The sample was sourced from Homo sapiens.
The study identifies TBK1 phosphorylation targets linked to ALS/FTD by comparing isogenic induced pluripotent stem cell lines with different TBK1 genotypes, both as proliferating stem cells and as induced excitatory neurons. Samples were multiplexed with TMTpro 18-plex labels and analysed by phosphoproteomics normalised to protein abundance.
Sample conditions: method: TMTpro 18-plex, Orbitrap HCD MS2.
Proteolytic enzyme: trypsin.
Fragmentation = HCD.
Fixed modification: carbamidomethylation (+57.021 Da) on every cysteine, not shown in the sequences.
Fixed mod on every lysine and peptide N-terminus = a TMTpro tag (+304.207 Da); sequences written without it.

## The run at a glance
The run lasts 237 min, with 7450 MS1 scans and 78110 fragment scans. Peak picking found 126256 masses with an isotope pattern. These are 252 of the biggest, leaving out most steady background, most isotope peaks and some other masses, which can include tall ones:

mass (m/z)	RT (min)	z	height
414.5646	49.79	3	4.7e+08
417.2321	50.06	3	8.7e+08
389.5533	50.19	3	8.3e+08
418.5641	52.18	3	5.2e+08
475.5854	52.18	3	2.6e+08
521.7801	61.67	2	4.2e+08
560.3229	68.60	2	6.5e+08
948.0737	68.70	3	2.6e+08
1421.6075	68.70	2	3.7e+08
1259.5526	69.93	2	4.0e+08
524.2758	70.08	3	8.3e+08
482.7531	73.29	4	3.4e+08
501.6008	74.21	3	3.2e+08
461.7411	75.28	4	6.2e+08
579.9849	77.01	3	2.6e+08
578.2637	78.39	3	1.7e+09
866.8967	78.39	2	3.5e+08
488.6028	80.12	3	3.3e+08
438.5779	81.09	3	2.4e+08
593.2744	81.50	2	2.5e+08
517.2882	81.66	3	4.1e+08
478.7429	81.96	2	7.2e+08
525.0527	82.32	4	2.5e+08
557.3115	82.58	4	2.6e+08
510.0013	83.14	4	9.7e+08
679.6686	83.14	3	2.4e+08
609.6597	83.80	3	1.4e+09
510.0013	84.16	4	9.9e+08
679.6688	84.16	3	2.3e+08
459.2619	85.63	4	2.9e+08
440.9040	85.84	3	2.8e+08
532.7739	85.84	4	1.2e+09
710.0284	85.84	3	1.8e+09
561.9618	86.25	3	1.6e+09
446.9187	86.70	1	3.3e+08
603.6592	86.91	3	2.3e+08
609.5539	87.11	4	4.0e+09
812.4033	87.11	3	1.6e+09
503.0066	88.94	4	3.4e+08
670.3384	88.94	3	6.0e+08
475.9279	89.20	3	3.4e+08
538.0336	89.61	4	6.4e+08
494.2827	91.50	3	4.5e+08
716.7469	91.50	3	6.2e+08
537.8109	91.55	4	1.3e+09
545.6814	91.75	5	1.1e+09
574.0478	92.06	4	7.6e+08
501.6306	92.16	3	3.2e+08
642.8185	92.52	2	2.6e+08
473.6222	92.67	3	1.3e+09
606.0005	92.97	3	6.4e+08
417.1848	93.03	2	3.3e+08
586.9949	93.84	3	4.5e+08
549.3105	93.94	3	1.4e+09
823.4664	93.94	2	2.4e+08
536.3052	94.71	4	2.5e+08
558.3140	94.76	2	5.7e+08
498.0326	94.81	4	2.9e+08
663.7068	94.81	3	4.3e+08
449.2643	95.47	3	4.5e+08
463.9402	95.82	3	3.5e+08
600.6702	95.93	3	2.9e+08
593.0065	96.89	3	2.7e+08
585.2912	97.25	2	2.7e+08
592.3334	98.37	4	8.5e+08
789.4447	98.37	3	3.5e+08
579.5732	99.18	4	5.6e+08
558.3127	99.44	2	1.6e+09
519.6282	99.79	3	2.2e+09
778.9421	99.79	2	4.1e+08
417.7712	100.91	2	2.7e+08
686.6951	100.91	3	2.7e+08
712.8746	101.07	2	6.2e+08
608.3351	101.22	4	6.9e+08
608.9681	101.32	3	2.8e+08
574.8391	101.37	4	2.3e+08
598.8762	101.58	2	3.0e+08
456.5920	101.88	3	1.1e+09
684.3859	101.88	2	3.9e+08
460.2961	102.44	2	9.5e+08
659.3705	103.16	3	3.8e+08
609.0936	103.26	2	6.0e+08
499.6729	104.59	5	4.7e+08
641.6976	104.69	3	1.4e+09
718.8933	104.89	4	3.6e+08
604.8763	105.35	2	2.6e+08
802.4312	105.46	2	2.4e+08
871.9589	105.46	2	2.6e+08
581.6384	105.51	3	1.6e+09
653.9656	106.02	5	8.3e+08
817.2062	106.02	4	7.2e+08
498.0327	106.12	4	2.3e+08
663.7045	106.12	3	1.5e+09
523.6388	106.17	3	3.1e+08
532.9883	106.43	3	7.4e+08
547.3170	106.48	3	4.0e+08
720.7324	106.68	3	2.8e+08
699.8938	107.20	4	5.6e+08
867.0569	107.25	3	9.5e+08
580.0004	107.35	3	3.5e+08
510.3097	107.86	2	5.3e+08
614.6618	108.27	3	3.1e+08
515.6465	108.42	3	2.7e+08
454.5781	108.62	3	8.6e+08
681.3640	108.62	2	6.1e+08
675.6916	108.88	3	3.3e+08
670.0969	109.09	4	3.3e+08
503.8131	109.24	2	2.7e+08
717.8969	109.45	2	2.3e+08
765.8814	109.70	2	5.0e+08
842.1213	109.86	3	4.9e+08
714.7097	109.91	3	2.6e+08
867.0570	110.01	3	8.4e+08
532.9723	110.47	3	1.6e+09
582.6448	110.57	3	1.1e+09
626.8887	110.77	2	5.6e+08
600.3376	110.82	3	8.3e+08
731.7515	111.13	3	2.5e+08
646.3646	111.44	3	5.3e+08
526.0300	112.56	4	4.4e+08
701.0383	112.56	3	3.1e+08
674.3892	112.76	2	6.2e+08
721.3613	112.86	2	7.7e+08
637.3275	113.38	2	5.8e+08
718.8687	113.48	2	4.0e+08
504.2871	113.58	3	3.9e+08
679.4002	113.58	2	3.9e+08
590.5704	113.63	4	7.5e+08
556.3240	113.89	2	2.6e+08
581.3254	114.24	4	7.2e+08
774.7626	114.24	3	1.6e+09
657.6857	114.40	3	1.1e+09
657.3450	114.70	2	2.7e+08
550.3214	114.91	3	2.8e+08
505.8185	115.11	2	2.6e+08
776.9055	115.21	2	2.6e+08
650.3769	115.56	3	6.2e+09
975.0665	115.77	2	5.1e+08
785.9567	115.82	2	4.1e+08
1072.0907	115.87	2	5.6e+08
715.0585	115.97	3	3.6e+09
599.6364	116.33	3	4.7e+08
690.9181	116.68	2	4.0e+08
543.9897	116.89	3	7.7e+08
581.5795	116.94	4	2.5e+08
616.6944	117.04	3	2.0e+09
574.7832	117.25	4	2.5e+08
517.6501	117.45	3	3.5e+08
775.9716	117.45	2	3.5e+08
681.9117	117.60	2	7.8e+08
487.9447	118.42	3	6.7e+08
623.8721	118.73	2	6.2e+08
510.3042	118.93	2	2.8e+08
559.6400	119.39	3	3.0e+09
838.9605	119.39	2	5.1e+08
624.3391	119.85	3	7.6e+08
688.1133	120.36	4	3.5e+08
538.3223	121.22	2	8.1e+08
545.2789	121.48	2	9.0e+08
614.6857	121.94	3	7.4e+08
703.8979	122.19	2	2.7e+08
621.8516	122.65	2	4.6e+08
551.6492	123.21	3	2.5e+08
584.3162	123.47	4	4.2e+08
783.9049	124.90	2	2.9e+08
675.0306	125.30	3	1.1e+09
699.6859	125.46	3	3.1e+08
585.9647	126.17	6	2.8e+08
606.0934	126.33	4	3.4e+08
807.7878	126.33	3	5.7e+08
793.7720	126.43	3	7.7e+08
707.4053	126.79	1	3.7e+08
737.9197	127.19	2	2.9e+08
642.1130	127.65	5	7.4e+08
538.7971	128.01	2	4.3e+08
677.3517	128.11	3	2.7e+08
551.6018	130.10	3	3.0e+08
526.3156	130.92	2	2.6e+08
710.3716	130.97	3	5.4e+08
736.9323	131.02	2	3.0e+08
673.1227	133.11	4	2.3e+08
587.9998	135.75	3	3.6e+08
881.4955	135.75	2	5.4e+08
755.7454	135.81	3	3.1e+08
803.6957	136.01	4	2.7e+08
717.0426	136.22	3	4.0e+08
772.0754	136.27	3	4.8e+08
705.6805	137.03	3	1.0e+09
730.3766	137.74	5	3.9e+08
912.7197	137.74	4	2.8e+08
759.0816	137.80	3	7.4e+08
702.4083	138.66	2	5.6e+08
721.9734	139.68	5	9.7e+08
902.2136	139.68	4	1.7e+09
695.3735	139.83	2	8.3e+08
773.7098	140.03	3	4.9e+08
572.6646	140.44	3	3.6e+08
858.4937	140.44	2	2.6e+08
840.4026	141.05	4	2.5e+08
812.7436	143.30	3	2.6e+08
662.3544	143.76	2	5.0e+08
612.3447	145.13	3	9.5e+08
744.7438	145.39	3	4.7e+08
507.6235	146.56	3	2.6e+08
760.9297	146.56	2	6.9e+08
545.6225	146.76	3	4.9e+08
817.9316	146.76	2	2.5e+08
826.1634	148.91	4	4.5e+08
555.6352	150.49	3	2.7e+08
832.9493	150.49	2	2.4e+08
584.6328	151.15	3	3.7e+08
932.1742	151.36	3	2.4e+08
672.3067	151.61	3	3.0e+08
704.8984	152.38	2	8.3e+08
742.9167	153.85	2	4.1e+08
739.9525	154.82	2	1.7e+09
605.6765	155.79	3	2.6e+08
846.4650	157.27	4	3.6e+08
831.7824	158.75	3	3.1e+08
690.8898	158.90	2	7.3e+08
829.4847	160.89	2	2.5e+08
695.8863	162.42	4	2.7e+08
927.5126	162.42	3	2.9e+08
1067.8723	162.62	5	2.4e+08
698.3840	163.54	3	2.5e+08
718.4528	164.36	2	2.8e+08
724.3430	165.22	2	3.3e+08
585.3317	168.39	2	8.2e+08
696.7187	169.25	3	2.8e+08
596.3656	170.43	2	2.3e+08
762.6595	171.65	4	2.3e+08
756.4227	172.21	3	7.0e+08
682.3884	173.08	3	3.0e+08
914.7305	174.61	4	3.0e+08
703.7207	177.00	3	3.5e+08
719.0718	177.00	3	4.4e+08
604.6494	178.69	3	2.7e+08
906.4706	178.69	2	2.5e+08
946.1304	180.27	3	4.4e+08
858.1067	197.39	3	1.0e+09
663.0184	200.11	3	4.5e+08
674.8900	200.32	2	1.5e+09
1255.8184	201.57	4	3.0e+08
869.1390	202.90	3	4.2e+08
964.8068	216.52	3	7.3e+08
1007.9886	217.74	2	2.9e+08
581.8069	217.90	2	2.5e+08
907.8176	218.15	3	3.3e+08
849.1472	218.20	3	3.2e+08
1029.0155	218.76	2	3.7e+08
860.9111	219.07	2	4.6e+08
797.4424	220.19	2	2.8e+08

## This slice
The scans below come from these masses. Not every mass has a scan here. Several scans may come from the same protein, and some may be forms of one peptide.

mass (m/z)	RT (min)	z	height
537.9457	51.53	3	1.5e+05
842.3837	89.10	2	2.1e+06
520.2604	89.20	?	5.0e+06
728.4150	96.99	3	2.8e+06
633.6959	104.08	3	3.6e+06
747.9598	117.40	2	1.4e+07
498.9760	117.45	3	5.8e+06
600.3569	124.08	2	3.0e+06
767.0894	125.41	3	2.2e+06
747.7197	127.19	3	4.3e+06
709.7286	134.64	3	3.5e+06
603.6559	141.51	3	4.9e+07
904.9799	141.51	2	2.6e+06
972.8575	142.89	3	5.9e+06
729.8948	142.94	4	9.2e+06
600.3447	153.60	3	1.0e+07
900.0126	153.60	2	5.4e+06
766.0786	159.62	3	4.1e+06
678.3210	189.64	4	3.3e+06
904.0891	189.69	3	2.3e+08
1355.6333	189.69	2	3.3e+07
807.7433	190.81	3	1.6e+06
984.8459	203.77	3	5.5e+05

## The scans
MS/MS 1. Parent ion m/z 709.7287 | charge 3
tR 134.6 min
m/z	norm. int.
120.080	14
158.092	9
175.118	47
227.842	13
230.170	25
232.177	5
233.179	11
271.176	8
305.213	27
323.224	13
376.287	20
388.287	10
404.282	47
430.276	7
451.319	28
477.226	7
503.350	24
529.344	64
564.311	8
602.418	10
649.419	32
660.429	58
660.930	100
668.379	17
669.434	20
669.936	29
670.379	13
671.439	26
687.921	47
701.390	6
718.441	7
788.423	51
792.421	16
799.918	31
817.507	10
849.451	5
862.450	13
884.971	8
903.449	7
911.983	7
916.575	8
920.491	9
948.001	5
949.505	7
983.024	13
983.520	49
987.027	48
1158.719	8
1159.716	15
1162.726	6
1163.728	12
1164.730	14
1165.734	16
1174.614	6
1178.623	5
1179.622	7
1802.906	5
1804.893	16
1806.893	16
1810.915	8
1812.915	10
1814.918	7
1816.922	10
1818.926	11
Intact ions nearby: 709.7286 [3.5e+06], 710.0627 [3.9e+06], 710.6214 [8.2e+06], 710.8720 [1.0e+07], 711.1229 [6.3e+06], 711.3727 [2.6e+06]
Rank 1: VCIDKDSGDVAALR
Certainty: 0.99
Explained peaks: 175.118 y1; 430.276 y4; 529.344 y5; 701.390 y7; 788.423 y8; 903.449 y9; 668.379 y10 2+; 862.450 y13 2+; 404.282 b1; 564.311 b2; 792.421 b4; 670.379 b6 2+; 799.918 b9 2+; 849.451 b10 2+; 884.971 b11 2+; 920.491 b12 2+; 158.092 y1-NH3; 271.176 y2-NH3; 911.983 b12-NH3 2+; 376.287 a1; 305.213 cleaved tag

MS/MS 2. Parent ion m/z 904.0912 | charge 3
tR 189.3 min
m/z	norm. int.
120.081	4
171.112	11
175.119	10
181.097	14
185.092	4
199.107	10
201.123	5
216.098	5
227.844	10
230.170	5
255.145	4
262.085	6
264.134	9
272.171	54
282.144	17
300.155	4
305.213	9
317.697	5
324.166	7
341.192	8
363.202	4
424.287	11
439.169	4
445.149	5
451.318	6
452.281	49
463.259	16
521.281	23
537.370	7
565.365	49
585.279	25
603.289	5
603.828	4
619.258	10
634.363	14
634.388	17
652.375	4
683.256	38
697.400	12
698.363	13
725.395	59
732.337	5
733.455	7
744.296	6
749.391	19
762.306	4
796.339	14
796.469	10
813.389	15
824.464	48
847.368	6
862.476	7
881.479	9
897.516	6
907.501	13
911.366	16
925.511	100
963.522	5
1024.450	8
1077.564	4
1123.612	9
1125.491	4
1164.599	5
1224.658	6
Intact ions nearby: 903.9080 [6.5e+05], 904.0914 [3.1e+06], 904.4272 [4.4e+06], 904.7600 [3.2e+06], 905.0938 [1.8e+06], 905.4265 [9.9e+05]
Rank 1: FICVTPTTCSNTIDLPM[Oxidation]S[Phospho]PR
Certainty: 0.99
Explained peaks: 175.119 y1; 272.171 y2; 439.169 y3; 683.256 y5; 796.339 y6; 911.366 y7; 1024.450 y8; 1125.491 y9; 452.281 b1; 565.365 b2; 725.395 b3; 824.464 b4; 925.511 b5; 1123.612 b7; 1224.658 b8; 255.145 y2-NH3; 341.192 y3-H3PO4; 585.279 y5-H3PO4; 619.258 y5-CH4SO; 698.363 y6-H3PO4; 732.337 y6-CH4SO; 813.389 y7-H3PO4; 847.368 y7-CH4SO; 907.501 b5-H2O; 424.287 a1; 537.370 a2; 697.400 a3; 796.469 a4; 897.516 a5; 171.112 internal TP-CO; 181.097 internal TP-H2O; 199.107 internal TP; 201.123 internal VT; 216.098 internal NT; 262.085 internal TC; 282.144 internal TPT-H2O; 300.155 internal TPT; 120.081 Imm-F; 305.213 cleaved tag

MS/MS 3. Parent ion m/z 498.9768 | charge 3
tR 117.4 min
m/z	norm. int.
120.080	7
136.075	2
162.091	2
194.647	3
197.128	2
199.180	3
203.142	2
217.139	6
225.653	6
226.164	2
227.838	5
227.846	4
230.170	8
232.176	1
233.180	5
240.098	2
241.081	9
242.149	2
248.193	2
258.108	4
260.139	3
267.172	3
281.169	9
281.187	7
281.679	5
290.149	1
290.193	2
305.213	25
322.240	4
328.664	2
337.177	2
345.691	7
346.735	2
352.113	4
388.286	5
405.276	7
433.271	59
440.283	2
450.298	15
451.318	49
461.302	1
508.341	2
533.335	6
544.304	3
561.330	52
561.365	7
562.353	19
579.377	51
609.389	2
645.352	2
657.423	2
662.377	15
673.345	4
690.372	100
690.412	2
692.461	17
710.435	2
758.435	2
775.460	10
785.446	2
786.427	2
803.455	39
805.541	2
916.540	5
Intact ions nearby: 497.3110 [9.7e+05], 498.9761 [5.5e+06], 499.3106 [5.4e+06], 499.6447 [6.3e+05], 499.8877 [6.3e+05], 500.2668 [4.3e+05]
Rank 1: QQELIQK
Certainty: 0.99
Explained peaks: 451.318 y1; 226.164 y1 2+; 579.377 y2; 290.193 y2 2+; 692.461 y3; 346.735 y3 2+; 805.541 y4; 433.271 b1; 561.330 b2; 690.372 b3; 803.455 b4; 916.540 b5; 561.365 y2-H2O; 562.353 y2-NH3; 281.679 y2-NH3 2+; 544.304 b2-NH3; 673.345 b3-NH3; 785.446 b4-H2O; 786.427 b4-NH3; 405.276 a1; 533.335 a2; 662.377 a3; 775.460 a4; 240.098 internal QE-H2O; 242.149 internal IQ; 258.108 internal QE; 305.213 cleaved tag

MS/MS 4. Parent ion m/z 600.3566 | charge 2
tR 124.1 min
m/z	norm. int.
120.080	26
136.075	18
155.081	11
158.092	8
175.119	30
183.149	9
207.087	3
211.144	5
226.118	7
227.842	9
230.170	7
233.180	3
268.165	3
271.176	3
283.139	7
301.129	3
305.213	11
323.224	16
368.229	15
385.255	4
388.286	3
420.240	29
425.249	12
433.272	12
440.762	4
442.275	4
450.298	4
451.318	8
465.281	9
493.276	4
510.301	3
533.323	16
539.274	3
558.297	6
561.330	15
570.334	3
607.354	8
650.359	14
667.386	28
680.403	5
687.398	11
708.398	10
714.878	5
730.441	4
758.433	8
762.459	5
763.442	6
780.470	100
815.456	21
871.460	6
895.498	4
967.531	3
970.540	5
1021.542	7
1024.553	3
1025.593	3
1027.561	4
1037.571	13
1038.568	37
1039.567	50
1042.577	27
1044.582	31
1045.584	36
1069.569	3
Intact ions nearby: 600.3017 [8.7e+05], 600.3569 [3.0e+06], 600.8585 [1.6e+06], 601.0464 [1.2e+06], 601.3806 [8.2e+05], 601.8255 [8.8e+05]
Rank 1: DLPGAGPLR
Certainty: 0.99
Explained peaks: 175.119 y1; 385.255 y3; 442.275 y4; 570.334 y6; 667.386 y7; 780.470 y8; 420.240 b1; 533.323 b2; 687.398 b4; 758.433 b5; 815.456 b6; 1025.593 b8; 158.092 y1-NH3; 271.176 y2-NH3; 368.229 y3-NH3; 425.249 y4-NH3; 650.359 y7-NH3; 763.442 y8-NH3; 730.441 a5; 226.118 internal PGA; 268.165 internal LPG; 283.139 internal PGAG; 493.276 internal PGAGPL; 305.213 cleaved tag

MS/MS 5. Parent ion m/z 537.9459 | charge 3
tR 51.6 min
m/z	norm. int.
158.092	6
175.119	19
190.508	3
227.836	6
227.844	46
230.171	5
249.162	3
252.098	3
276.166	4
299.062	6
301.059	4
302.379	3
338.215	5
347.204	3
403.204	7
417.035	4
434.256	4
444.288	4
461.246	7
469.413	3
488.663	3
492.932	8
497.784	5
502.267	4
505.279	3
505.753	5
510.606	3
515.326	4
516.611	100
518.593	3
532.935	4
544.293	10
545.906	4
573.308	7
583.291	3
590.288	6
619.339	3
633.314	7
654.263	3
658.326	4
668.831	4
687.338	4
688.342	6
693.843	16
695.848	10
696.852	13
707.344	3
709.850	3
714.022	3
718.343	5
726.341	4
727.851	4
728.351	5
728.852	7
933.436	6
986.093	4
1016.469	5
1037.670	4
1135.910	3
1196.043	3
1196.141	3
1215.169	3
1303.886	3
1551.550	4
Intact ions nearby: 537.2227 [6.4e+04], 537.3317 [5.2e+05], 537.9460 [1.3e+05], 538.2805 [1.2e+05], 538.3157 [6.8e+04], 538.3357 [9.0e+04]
Rank 1: RAM[Oxidation]NTQENATR
Certainty: 0.90
Explained peaks: 175.119 y1; 276.166 y2; 347.204 y3; 461.246 y4; 590.288 y5; 718.343 y6; 933.436 y8; 633.314 b8 2+; 668.831 b9 2+; 158.092 y1-NH3; 1016.469 y9-CH4SO; 515.326 b2-NH3; 516.611 precursor-CH4SO 3+

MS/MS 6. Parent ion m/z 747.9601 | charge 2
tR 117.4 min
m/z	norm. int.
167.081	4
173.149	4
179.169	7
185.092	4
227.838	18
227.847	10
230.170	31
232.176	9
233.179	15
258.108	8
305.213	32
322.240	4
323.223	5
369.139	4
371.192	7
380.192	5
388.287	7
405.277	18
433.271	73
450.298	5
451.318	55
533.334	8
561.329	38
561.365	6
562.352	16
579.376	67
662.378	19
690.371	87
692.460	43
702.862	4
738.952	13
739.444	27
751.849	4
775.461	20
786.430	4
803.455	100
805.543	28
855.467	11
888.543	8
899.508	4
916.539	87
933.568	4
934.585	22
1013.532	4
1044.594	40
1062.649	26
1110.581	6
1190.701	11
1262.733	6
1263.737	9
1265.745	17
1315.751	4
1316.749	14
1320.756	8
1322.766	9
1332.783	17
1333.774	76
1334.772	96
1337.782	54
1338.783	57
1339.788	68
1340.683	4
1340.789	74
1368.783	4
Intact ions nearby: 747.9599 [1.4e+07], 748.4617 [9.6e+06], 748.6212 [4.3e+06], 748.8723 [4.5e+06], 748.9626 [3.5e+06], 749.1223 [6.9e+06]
Same neutral mass as scan 3, at another charge and at about the same time. Recurring here: scan 3's b2, b3, b4, b5, y1, y2, y3 and y4.
Rank 1: QQELIQK
Certainty: 0.99
Explained peaks: 451.318 y1; 579.376 y2; 692.460 y3; 805.543 y4; 934.585 y5; 1062.649 y6; 433.271 b1; 561.329 b2; 690.371 b3; 803.455 b4; 916.539 b5; 1044.594 b6; 561.365 y2-H2O; 562.352 y2-NH3; 786.430 b4-NH3; 899.508 b5-NH3; 405.277 a1; 533.334 a2; 662.378 a3; 775.461 a4; 888.543 a5; 738.952 precursor-H2O 2+; 739.444 precursor-NH3 2+; 258.108 internal QE; 371.192 internal QEL; 305.213 cleaved tag

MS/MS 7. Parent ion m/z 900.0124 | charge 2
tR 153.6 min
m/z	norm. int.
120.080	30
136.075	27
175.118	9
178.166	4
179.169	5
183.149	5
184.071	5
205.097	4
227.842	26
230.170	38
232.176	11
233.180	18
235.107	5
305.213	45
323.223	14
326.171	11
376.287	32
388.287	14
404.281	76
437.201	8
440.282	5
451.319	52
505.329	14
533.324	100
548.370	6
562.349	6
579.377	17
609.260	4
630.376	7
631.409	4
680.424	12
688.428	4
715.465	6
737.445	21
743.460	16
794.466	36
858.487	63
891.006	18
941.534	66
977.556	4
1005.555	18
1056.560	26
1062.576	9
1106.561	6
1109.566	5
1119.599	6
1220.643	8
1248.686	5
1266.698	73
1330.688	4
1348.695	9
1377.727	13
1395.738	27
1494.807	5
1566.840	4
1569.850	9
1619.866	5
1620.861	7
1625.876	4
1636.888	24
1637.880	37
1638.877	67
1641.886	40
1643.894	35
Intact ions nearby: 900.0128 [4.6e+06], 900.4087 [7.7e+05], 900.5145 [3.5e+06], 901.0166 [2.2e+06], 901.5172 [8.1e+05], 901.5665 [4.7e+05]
Rank 1: VEPLDFGGTQK
Certainty: 0.99
Explained peaks: 451.319 y1; 579.377 y2; 680.424 y3; 737.445 y4; 794.466 y5; 941.534 y6; 1056.560 y7; 1266.698 y9; 1395.738 y10; 404.281 b1; 533.324 b2; 630.376 b3; 743.460 b4; 858.487 b5; 1005.555 b6; 1062.576 b7; 1119.599 b8; 1220.643 b9; 1348.695 b10; 562.349 y2-NH3; 1248.686 y9-H2O; 1377.727 y10-H2O; 1330.688 b10-H2O; 376.287 a1; 505.329 a2; 715.465 a4; 977.556 a6; 891.006 precursor-H2O 2+; 205.097 internal FG; 326.171 internal PLD; 120.080 Imm-F; 305.213 cleaved tag

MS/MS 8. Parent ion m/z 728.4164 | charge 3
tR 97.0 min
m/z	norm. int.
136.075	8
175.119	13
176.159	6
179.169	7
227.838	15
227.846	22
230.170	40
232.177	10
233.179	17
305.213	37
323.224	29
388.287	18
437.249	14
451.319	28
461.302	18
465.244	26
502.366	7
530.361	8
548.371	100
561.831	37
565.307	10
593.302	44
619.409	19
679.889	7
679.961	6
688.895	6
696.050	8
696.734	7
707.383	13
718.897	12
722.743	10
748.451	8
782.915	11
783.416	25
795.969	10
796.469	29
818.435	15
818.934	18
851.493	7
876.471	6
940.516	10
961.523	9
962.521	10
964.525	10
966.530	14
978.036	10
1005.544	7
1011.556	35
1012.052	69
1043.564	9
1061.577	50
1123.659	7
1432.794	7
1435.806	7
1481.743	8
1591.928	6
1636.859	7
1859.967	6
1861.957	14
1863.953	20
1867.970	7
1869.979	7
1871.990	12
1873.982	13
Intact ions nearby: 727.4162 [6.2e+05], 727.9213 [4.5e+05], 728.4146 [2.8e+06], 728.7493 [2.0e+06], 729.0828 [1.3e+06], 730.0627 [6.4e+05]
Rank 1: CQPKPSEEAPK
Certainty: 0.99
Explained peaks: 451.319 y1; 548.371 y2; 619.409 y3; 748.451 y4; 964.525 y6; 1061.577 y7; 795.969 y9 2+; 465.244 b1; 593.302 b2; 561.831 b4 2+; 782.915 b8 2+; 818.435 b9 2+; 530.361 y2-H2O; 1043.564 y7-H2O; 851.493 y10-NH3 2+; 437.249 a1; 565.307 a2; 722.743 precursor-NH3 3+; 305.213 cleaved tag; 818.934 b9 2+ isotope

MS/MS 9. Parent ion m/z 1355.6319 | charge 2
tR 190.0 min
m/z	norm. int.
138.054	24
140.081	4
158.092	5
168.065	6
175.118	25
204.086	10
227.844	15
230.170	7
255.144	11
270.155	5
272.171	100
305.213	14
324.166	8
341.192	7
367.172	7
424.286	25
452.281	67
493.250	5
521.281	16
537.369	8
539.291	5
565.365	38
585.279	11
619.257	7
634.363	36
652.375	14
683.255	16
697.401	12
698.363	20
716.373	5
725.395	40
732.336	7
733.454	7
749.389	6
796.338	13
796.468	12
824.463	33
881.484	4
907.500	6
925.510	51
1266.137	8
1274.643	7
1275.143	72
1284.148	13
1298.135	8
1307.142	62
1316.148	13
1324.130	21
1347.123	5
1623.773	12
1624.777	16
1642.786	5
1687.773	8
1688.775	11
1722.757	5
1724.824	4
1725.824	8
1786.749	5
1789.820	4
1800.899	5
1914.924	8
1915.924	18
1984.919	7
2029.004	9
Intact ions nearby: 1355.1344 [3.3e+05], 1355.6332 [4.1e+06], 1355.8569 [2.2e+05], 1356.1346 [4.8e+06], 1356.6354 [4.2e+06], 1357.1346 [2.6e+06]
The same neutral mass as scan 2, in a different charge state. The peaks in common include scan 2's b2, b3, b4, b5, y1, y2, y5 and y6.
Rank 1: FICVTPTTCSNTIDLPM[Oxidation]S[Phospho]PR
Certainty: 0.99
Explained peaks: 175.118 y1; 272.171 y2; 683.255 y5; 796.338 y6; 452.281 b1; 565.365 b2; 725.395 b3; 824.463 b4; 925.510 b5; 1914.924 b14; 158.092 y1-NH3; 255.144 y2-NH3; 341.192 y3-H3PO4; 585.279 y5-H3PO4; 619.257 y5-CH4SO; 698.363 y6-H3PO4; 732.336 y6-CH4SO; 1687.773 y15-H3PO4; 907.500 b5-H2O; 424.286 a1; 537.369 a2; 697.401 a3; 796.468 a4; 1347.123 precursor-NH3 2+; 305.213 cleaved tag; 1688.775 y15-H3PO4 isotope

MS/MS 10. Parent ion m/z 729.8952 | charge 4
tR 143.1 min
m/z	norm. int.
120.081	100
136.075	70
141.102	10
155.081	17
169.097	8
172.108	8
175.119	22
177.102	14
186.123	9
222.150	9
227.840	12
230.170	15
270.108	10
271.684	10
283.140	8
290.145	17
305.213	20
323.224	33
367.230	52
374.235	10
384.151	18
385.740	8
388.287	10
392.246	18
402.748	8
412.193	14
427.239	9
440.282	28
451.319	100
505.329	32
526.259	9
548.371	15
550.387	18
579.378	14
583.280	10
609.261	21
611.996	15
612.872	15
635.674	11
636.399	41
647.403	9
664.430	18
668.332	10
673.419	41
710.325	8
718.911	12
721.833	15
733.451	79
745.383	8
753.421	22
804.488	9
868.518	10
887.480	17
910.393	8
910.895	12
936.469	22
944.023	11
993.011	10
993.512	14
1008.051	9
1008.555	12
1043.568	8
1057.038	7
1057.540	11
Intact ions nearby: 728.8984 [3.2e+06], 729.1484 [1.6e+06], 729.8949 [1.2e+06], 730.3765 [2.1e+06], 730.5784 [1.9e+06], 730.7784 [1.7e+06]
Rank 1: SLPAPVAQRPDS[Phospho]PGGGLQAPGQK
Certainty: 0.99
Explained peaks: 451.319 y1; 579.378 y2; 636.399 y3; 733.451 y4; 367.230 y4 2+; 804.488 y5; 402.748 y5 2+; 392.246 b1; 505.329 b2; 673.419 b4; 612.872 b9 2+; 718.911 b11 2+; 936.469 b16 2+; 993.011 b17 2+; 1057.038 b18 2+; 753.421 b12-H3PO4 2+; 887.480 b16-H3PO4 2+; 944.023 b17-H3PO4 2+; 1008.051 b18-H3PO4 2+; 1043.568 b19-H3PO4 2+; 141.102 internal PA-CO; 155.081 internal PG; 169.097 internal PA; 283.140 internal PGQ; 305.213 cleaved tag; 993.512 b17 2+ isotope; 1008.555 b18-H3PO4 2+ isotope; 1057.540 b18 2+ isotope

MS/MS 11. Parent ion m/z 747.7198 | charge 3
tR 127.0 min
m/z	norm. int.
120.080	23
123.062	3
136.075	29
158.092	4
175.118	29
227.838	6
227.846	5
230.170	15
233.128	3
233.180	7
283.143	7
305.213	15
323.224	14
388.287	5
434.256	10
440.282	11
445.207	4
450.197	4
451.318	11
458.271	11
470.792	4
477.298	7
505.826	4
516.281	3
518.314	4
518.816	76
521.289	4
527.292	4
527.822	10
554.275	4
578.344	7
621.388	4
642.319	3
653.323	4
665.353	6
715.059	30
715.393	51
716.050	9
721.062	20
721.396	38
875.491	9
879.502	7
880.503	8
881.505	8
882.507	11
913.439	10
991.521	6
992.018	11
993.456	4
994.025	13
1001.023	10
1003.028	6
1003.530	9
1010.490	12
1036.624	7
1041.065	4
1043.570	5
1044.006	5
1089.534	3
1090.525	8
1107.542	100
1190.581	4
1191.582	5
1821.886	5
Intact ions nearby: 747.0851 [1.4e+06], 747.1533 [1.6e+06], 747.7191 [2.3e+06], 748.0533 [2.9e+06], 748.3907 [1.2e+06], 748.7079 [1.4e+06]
Rank 1: ESKT[Phospho]PPPYSVYER
Certainty: 0.99
Explained peaks: 175.118 y1; 653.323 y5; 913.439 y7; 1010.490 y8; 1107.542 y9; 554.275 y9 2+; 434.256 b1; 521.289 b2; 477.298 b3 2+; 158.092 y1-NH3; 450.197 y3-NH3; 993.456 y8-NH3; 1089.534 y9-H2O; 1090.525 y9-NH3; 1190.581 y10-H3PO4; 1036.624 b4-H3PO4; 518.816 b4-H3PO4 2+; 715.059 precursor-H3PO4 3+; 445.207 internal PPYS; 136.075 Imm-Y; 305.213 cleaved tag; 715.393 precursor-H3PO4 3+ isotope; 1191.582 y10-H3PO4 isotope

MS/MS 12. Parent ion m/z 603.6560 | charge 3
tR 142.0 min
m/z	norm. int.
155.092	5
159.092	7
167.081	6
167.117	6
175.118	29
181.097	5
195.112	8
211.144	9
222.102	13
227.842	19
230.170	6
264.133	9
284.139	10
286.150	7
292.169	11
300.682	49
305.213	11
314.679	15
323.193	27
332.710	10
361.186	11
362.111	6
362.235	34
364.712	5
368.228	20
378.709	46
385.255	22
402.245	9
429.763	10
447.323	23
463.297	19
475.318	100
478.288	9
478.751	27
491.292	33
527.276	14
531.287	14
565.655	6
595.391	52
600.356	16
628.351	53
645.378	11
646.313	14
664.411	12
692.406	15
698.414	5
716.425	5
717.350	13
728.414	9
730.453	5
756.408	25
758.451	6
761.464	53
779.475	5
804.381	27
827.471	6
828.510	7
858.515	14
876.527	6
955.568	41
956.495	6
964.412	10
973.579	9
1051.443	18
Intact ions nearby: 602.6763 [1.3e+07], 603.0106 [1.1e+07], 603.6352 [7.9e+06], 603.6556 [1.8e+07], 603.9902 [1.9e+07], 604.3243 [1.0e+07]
Rank 1: WHQPPPS[Phospho]PLPLR
Certainty: 0.99
Explained peaks: 175.118 y1; 385.255 y3; 595.391 y5; 956.495 y8; 478.751 y8 2+; 527.276 y9 2+; 491.292 b1; 628.351 b2; 314.679 b2 2+; 756.408 b3; 378.709 b3 2+; 368.228 y3-NH3; 664.411 y6-H3PO4; 332.710 y6-H3PO4 2+; 761.464 y7-H3PO4; 858.515 y8-H3PO4; 429.763 y8-H3PO4 2+; 955.568 y9-H3PO4; 478.288 y9-H3PO4 2+; 463.297 a1; 600.356 a2; 728.414 a3; 167.117 internal PP-CO; 195.112 internal PP; 211.144 internal PL; 362.111 internal PPS[Phospho]; 159.092 Imm-W; 305.213 cleaved tag
Likely also present: GLPWSCSADEVQR [z=3] - 402.245 y3; 475.318 b2; 531.287 y4; 646.313 y5; 717.350 y6; 758.451 b4; 804.381 y7; 964.412 y8; 1051.443 y9

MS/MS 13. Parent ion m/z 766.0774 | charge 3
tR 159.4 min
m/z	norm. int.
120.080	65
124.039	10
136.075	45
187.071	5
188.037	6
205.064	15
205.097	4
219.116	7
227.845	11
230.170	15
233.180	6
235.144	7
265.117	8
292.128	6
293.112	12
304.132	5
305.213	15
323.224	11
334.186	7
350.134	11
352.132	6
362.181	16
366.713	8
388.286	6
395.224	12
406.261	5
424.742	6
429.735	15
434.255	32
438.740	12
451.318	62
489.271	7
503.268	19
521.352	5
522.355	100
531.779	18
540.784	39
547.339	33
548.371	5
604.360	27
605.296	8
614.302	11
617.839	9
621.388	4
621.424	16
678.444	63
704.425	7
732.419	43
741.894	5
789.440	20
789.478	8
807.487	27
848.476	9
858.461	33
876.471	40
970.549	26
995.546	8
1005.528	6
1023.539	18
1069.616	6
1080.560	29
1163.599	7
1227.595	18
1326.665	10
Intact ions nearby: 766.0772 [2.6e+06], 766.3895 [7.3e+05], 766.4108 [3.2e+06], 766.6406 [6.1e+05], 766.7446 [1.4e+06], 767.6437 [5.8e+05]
Rank 1: ELGQGSFGM[Oxidation]VYEGVAK
Certainty: 0.99
Explained peaks: 451.318 y1; 522.355 y2; 621.424 y3; 678.444 y4; 807.487 y5; 970.549 y6; 1069.616 y7; 434.255 b1; 547.339 b2; 604.360 b3; 732.419 b4; 789.440 b5; 876.471 b6; 1023.539 b7; 1080.560 b8; 1227.595 b9; 1326.665 b10; 789.478 y5-H2O; 858.461 b6-H2O; 1005.528 b7-H2O; 1163.599 b9-CH4SO; 406.261 a1; 704.425 a4; 848.476 a6; 995.546 a7; 187.071 internal EG; 205.064 internal GM[Oxidation]; 205.097 internal FG; 265.117 internal YE-CO; 292.128 internal GSF; 293.112 internal YE; 304.132 internal GM[Oxidation]V; 350.134 internal YEG; 352.132 internal FGM[Oxidation]; 120.080 Imm-F; 136.075 Imm-Y; 305.213 cleaved tag

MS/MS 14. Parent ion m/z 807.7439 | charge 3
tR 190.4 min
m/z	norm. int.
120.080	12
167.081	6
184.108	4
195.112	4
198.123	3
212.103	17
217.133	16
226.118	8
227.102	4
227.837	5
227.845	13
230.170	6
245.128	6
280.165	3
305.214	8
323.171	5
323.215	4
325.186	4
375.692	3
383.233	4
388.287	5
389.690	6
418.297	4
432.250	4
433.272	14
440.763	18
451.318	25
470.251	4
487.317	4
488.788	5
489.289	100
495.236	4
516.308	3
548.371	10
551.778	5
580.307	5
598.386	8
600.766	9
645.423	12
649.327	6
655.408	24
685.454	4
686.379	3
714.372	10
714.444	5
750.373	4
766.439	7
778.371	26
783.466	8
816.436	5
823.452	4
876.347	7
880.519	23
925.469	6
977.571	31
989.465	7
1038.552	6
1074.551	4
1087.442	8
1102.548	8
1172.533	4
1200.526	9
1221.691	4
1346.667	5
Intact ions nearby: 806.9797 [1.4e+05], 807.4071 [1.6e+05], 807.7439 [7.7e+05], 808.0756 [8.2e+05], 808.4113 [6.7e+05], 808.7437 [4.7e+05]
Rank 1: QM[Oxidation]S[Phospho]EPNIPFPPQGFK
Certainty: 0.99
Explained peaks: 451.318 y1; 598.386 y2; 655.408 y3; 783.466 y4; 880.519 y5; 440.763 y5 2+; 977.571 y6; 489.289 y6 2+; 1221.691 y8; 433.272 b1; 580.307 b2; 876.347 b4; 1087.442 b6; 1200.526 b7; 766.439 y4-NH3; 432.250 y5-NH3 2+; 516.308 b2-CH4SO; 649.327 b3-H3PO4; 778.371 b4-H3PO4; 989.465 b6-H3PO4; 1102.548 b7-H3PO4; 1346.667 b9-H3PO4; 1172.533 a7; 184.108 internal PN-CO; 195.112 internal PP; 198.123 internal PQ-CO; 212.103 internal PN; 217.133 internal PF-CO; 226.118 internal PQ; 227.102 internal EP; 245.128 internal PF; 323.171 internal PPQ; 325.186 internal PNI; 120.080 Imm-F; 305.214 cleaved tag

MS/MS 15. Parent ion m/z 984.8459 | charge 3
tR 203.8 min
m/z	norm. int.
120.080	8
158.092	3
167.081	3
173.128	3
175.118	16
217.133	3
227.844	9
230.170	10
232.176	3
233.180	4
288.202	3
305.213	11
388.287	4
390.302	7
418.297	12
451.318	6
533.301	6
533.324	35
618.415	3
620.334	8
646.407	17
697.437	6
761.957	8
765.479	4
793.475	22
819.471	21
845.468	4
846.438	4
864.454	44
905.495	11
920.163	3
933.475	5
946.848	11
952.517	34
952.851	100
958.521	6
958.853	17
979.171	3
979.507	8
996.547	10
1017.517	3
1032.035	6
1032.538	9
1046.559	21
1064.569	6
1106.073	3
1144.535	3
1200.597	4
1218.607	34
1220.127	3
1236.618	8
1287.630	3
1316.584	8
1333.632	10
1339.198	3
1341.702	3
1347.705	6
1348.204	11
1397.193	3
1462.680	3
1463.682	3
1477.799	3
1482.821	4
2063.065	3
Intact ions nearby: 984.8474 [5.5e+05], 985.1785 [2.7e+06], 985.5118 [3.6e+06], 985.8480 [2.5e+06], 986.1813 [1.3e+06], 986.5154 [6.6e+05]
Rank 1: IDIFPAKENGDLS[Phospho]PFSGTSLR
Certainty: 0.99
Explained peaks: 175.118 y1; 288.202 y2; 533.301 y5; 620.334 y6; 864.454 y8; 1144.535 y10; 1316.584 y12; 418.297 b1; 533.324 b2; 646.407 b3; 793.475 b4; 697.437 b7 2+; 761.957 b8 2+; 158.092 y1-NH3; 846.438 y8-H2O; 933.475 y9-H3PO4; 1046.559 y10-H3PO4; 1218.607 y12-H3PO4; 390.302 a1; 618.415 a3; 765.479 a4; 979.171 precursor-NH3 3+; 120.080 Imm-F; 305.213 cleaved tag; 979.507 precursor-NH3 3+ isotope

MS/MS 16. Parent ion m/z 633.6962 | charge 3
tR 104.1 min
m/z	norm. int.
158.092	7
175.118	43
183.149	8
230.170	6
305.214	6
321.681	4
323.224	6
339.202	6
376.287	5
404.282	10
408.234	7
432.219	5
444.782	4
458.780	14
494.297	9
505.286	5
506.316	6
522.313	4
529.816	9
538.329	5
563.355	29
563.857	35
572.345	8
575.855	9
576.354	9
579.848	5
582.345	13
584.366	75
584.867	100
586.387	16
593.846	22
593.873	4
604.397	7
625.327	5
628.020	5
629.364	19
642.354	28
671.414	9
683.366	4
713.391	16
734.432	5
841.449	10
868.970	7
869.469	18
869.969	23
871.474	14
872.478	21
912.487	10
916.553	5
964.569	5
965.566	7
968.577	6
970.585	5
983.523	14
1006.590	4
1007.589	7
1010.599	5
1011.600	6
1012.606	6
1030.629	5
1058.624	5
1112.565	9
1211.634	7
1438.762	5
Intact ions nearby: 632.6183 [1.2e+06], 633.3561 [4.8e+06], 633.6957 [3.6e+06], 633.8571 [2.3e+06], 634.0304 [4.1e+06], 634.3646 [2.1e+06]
Rank 1: RQVVEAAQAPIQER
Certainty: 0.99
Explained peaks: 175.118 y1; 432.219 y3; 642.354 y5; 321.681 y5 2+; 713.391 y6; 841.449 y7; 912.487 y8; 983.523 y9; 1112.565 y10; 1211.634 y11; 1438.762 y13; 916.553 b5; 458.780 b5 2+; 494.297 b6 2+; 1058.624 b7; 529.816 b7 2+; 593.846 b8 2+; 629.364 b9 2+; 734.432 b11 2+; 158.092 y1-NH3; 625.327 y5-NH3; 572.345 b2-NH3; 671.414 b3-NH3; 1030.629 a7; 628.020 precursor-NH3 3+; 339.202 internal PIQ; 305.214 cleaved tag

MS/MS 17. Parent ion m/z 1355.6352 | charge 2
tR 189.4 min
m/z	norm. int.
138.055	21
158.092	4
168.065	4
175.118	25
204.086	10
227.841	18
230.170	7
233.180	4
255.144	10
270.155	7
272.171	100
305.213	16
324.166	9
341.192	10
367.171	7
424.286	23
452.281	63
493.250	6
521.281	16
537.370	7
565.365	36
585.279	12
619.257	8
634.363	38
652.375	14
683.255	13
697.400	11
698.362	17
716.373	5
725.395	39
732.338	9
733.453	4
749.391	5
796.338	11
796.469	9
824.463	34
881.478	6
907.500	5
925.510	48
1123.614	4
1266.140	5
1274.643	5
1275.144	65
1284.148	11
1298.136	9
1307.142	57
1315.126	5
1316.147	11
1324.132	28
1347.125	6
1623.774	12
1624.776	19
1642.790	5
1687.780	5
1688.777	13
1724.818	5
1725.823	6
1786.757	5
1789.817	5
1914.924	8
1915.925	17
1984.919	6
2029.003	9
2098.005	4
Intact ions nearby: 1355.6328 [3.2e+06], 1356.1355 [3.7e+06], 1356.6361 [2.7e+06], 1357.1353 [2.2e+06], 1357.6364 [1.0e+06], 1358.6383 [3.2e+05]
Same neutral mass as scan 2, at another charge and at about the same time. Shared peaks include scan 2's b3, b4, b5, b7, y1, y2, y5 and y6.
Rank 1: FICVTPTTCSNTIDLPM[Oxidation]S[Phospho]PR
Certainty: 0.99
Explained peaks: 175.118 y1; 272.171 y2; 683.255 y5; 796.338 y6; 452.281 b1; 565.365 b2; 725.395 b3; 824.463 b4; 925.510 b5; 1123.614 b7; 1914.924 b14; 158.092 y1-NH3; 255.144 y2-NH3; 341.192 y3-H3PO4; 585.279 y5-H3PO4; 619.257 y5-CH4SO; 698.362 y6-H3PO4; 732.338 y6-CH4SO; 1687.780 y15-H3PO4; 907.500 b5-H2O; 424.286 a1; 537.370 a2; 697.400 a3; 796.469 a4; 1347.125 precursor-NH3 2+; 305.213 cleaved tag; 1915.925 b14 isotope

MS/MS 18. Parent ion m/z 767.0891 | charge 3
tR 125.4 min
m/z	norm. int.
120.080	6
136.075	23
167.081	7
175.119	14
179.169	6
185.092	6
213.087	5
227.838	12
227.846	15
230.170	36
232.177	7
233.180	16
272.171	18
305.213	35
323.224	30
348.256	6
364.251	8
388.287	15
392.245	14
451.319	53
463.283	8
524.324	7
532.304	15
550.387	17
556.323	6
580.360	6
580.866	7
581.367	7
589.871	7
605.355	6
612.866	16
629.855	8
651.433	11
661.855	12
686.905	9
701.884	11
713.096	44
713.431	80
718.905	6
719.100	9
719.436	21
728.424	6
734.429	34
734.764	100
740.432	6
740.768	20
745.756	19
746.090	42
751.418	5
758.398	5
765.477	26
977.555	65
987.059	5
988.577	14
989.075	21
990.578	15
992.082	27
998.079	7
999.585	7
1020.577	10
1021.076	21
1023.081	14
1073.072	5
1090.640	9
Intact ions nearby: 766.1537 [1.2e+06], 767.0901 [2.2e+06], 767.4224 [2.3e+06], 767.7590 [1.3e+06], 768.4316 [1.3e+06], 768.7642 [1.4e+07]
Rank 1: SAS[Phospho]M[Oxidation]KLPDNTVK
Certainty: 0.99
Explained peaks: 451.319 y1; 550.387 y2; 651.433 y3; 765.477 y4; 977.555 y6; 1090.640 y7; 392.245 b1; 463.283 b2; 661.855 b6 2+; 532.304 b3-H3PO4; 556.323 b5-H3PO4 2+; 612.866 b6-H3PO4 2+; 718.905 b8-H3PO4 2+; 364.251 a1; 734.429 precursor-H3PO4 3+; 745.756 precursor-CH4SO 3+; 305.213 cleaved tag; 746.090 precursor-CH4SO 3+ isotope

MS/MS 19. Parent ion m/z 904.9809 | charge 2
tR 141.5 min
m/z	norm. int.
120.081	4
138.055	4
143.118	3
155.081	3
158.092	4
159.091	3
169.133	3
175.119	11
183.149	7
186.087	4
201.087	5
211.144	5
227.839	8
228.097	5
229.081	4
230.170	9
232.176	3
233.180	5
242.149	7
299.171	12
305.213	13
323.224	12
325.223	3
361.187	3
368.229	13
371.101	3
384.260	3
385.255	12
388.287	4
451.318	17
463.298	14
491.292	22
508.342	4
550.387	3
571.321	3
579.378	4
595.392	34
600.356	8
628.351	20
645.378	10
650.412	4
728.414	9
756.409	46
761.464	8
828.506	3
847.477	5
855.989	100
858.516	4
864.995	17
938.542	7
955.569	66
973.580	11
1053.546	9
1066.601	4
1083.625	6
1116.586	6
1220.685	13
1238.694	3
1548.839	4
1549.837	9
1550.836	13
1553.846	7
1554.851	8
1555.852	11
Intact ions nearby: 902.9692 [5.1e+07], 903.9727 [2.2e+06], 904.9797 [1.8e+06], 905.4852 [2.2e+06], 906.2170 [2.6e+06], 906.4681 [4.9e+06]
Same neutral mass as scan 12, at another charge. Shared peaks include scan 12's b1, b2, b3, y1, y3 and y5.
Rank 1: WHQPPPS[Phospho]PLPLR
Certainty: 0.99
Explained peaks: 175.119 y1; 385.255 y3; 595.392 y5; 1053.546 y9; 491.292 b1; 628.351 b2; 756.409 b3; 158.092 y1-NH3; 368.229 y3-NH3; 761.464 y7-H3PO4; 858.516 y8-H3PO4; 955.569 y9-H3PO4; 1083.625 y10-H3PO4; 1220.685 y11-H3PO4; 1116.586 b7-H3PO4; 463.298 a1; 600.356 a2; 728.414 a3; 855.989 precursor-H3PO4 2+; 183.149 internal PL-CO; 211.144 internal PL; 159.091 Imm-W; 305.213 cleaved tag

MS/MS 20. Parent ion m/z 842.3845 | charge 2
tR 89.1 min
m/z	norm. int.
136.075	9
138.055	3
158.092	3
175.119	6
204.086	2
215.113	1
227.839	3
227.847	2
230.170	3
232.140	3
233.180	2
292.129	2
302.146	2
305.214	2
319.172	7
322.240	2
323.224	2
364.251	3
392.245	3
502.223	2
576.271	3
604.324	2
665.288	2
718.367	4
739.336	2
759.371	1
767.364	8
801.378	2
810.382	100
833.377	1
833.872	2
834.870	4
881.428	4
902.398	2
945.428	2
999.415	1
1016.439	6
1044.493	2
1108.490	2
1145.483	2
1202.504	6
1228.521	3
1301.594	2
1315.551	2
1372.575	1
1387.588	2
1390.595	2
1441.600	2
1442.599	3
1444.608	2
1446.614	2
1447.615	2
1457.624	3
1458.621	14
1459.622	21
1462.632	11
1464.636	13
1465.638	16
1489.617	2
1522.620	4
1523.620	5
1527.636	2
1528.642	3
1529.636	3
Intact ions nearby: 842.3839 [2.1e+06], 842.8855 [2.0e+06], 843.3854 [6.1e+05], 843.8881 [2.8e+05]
Rank 1: SM[Oxidation]ENYYQESGR
Certainty: 0.99
Explained peaks: 175.119 y1; 232.140 y2; 319.172 y3; 576.271 y5; 739.336 y6; 902.398 y7; 1016.439 y8; 1145.483 y9; 392.245 b1; 945.428 b5; 1108.490 b6; 158.092 y1-NH3; 215.113 y2-NH3; 302.146 y3-NH3; 999.415 y8-NH3; 1228.521 y10-CH4SO; 604.324 b3-CH4SO; 718.367 b4-CH4SO; 881.428 b5-CH4SO; 1044.493 b6-CH4SO; 1301.594 b8-CH4SO; 364.251 a1; 810.382 precursor-CH4SO 2+; 833.377 precursor-H2O 2+; 833.872 precursor-NH3 2+; 136.075 Imm-Y; 305.214 cleaved tag

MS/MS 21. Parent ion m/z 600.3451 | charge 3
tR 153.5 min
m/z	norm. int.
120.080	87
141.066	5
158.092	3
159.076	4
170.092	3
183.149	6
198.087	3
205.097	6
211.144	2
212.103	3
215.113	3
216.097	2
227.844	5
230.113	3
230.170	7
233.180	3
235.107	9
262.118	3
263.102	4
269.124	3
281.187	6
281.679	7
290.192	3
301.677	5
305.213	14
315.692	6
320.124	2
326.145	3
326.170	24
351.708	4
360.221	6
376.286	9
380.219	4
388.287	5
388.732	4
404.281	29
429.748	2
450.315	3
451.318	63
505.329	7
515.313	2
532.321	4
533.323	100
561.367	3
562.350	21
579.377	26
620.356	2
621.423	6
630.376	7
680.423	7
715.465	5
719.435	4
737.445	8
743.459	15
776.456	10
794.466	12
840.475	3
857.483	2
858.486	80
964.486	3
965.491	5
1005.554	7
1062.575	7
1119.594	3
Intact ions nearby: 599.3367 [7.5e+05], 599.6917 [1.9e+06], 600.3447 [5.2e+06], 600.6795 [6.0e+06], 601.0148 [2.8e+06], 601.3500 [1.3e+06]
The same neutral mass as scan 7, at another charge and at about the same time. Recurring here: scan 7's b6, b7, b8, y1, y2, y3, y4 and y5.
Rank 1: VEPLDFGGTQK
Certainty: 0.99
Explained peaks: 451.318 y1; 579.377 y2; 290.192 y2 2+; 680.423 y3; 737.445 y4; 794.466 y5; 404.281 b1; 533.323 b2; 630.376 b3; 743.459 b4; 858.486 b5; 1005.554 b6; 1062.575 b7; 1119.594 b8; 561.367 y2-H2O; 562.350 y2-NH3; 281.679 y2-NH3 2+; 719.435 y4-H2O; 360.221 y4-H2O 2+; 776.456 y5-H2O; 388.732 y5-H2O 2+; 515.313 b2-H2O; 840.475 b5-H2O; 376.286 a1; 505.329 a2; 715.465 a4; 141.066 internal GT-H2O; 159.076 internal GT; 183.149 internal PL-CO; 198.087 internal GGT-H2O; 205.097 internal FG; 211.144 internal PL; 212.103 internal TQ-H2O; 216.097 internal GGT; 230.113 internal TQ; 235.107 internal DF-CO; 262.118 internal FGG; 263.102 internal DF; 320.124 internal DFG; 326.170 internal PLD; 120.080 Imm-F; 305.213 cleaved tag

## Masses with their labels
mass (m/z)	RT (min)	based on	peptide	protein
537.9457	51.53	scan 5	RAM[Oxidation]NTQENATR	ABCB6
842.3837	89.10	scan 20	SM[Oxidation]ENYYQESGR	RECQL
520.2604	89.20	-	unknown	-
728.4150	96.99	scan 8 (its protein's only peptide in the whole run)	CQPKPSEEAPK	CCDC86 (rests on one peptide)
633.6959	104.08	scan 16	RQVVEAAQAPIQER	LAD1
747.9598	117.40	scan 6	QQELIQK	RECQL
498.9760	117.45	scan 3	QQELIQK	RECQL
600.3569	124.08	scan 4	DLPGAGPLR	ABCB6
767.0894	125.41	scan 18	SAS[Phospho]M[Oxidation]KLPDNTVK	LAD1
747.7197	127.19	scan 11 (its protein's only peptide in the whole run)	ESKT[Phospho]PPPYSVYER	DOCK4 (rests on one peptide)
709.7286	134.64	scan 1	VCIDKDSGDVAALR	STAT3
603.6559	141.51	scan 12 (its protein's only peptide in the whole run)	WHQPPPS[Phospho]PLPLR	MSL1 (rests on one peptide)
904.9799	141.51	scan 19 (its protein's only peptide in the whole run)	WHQPPPS[Phospho]PLPLR	MSL1 (rests on one peptide)
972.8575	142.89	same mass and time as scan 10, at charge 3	SLPAPVAQRPDS[Phospho]PGGGLQAPGQK	HABP4
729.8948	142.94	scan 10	SLPAPVAQRPDS[Phospho]PGGGLQAPGQK	HABP4
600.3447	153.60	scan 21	VEPLDFGGTQK	HEXB
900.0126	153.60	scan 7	VEPLDFGGTQK	HEXB
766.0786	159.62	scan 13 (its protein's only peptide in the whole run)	ELGQGSFGM[Oxidation]VYEGVAK	IGF1R (rests on one peptide)
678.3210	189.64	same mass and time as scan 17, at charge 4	FICVTPTTCSNTIDLPM[Oxidation]S[Phospho]PR	STAT3
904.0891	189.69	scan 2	FICVTPTTCSNTIDLPM[Oxidation]S[Phospho]PR	STAT3
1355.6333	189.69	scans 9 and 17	FICVTPTTCSNTIDLPM[Oxidation]S[Phospho]PR	STAT3
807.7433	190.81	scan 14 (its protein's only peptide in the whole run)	QM[Oxidation]S[Phospho]EPNIPFPPQGFK	ETV1 (rests on one peptide)
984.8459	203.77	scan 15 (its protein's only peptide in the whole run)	IDIFPAKENGDLS[Phospho]PFSGTSLR	PLCG1 (rests on one peptide)

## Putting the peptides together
- Scans 1, 2, 9 and 17: 2 peptides of Signal transducer and activator of transcription 3 (STAT3, P40763). These scans cover residues 366-379 and 710-729 of its 770 residues.
- Scans 3, 6 and 20: 2 peptides of ATP-dependent DNA helicase Q1 (RECQL, P46063). These scans cover residues 32-38 and 394-404 of its 649 residues.
- Scans 4 and 5: 2 peptides of ATP-binding cassette sub-family B member 6 (ABCB6, Q9NP58). These scans cover residues 440-450 and 576-584 of its 842 residues.
- Scans 16 and 18: 2 peptides of Ladinin-1 (LAD1, O00515). These scans cover residues 99-112 and 392-403 of its 517 residues.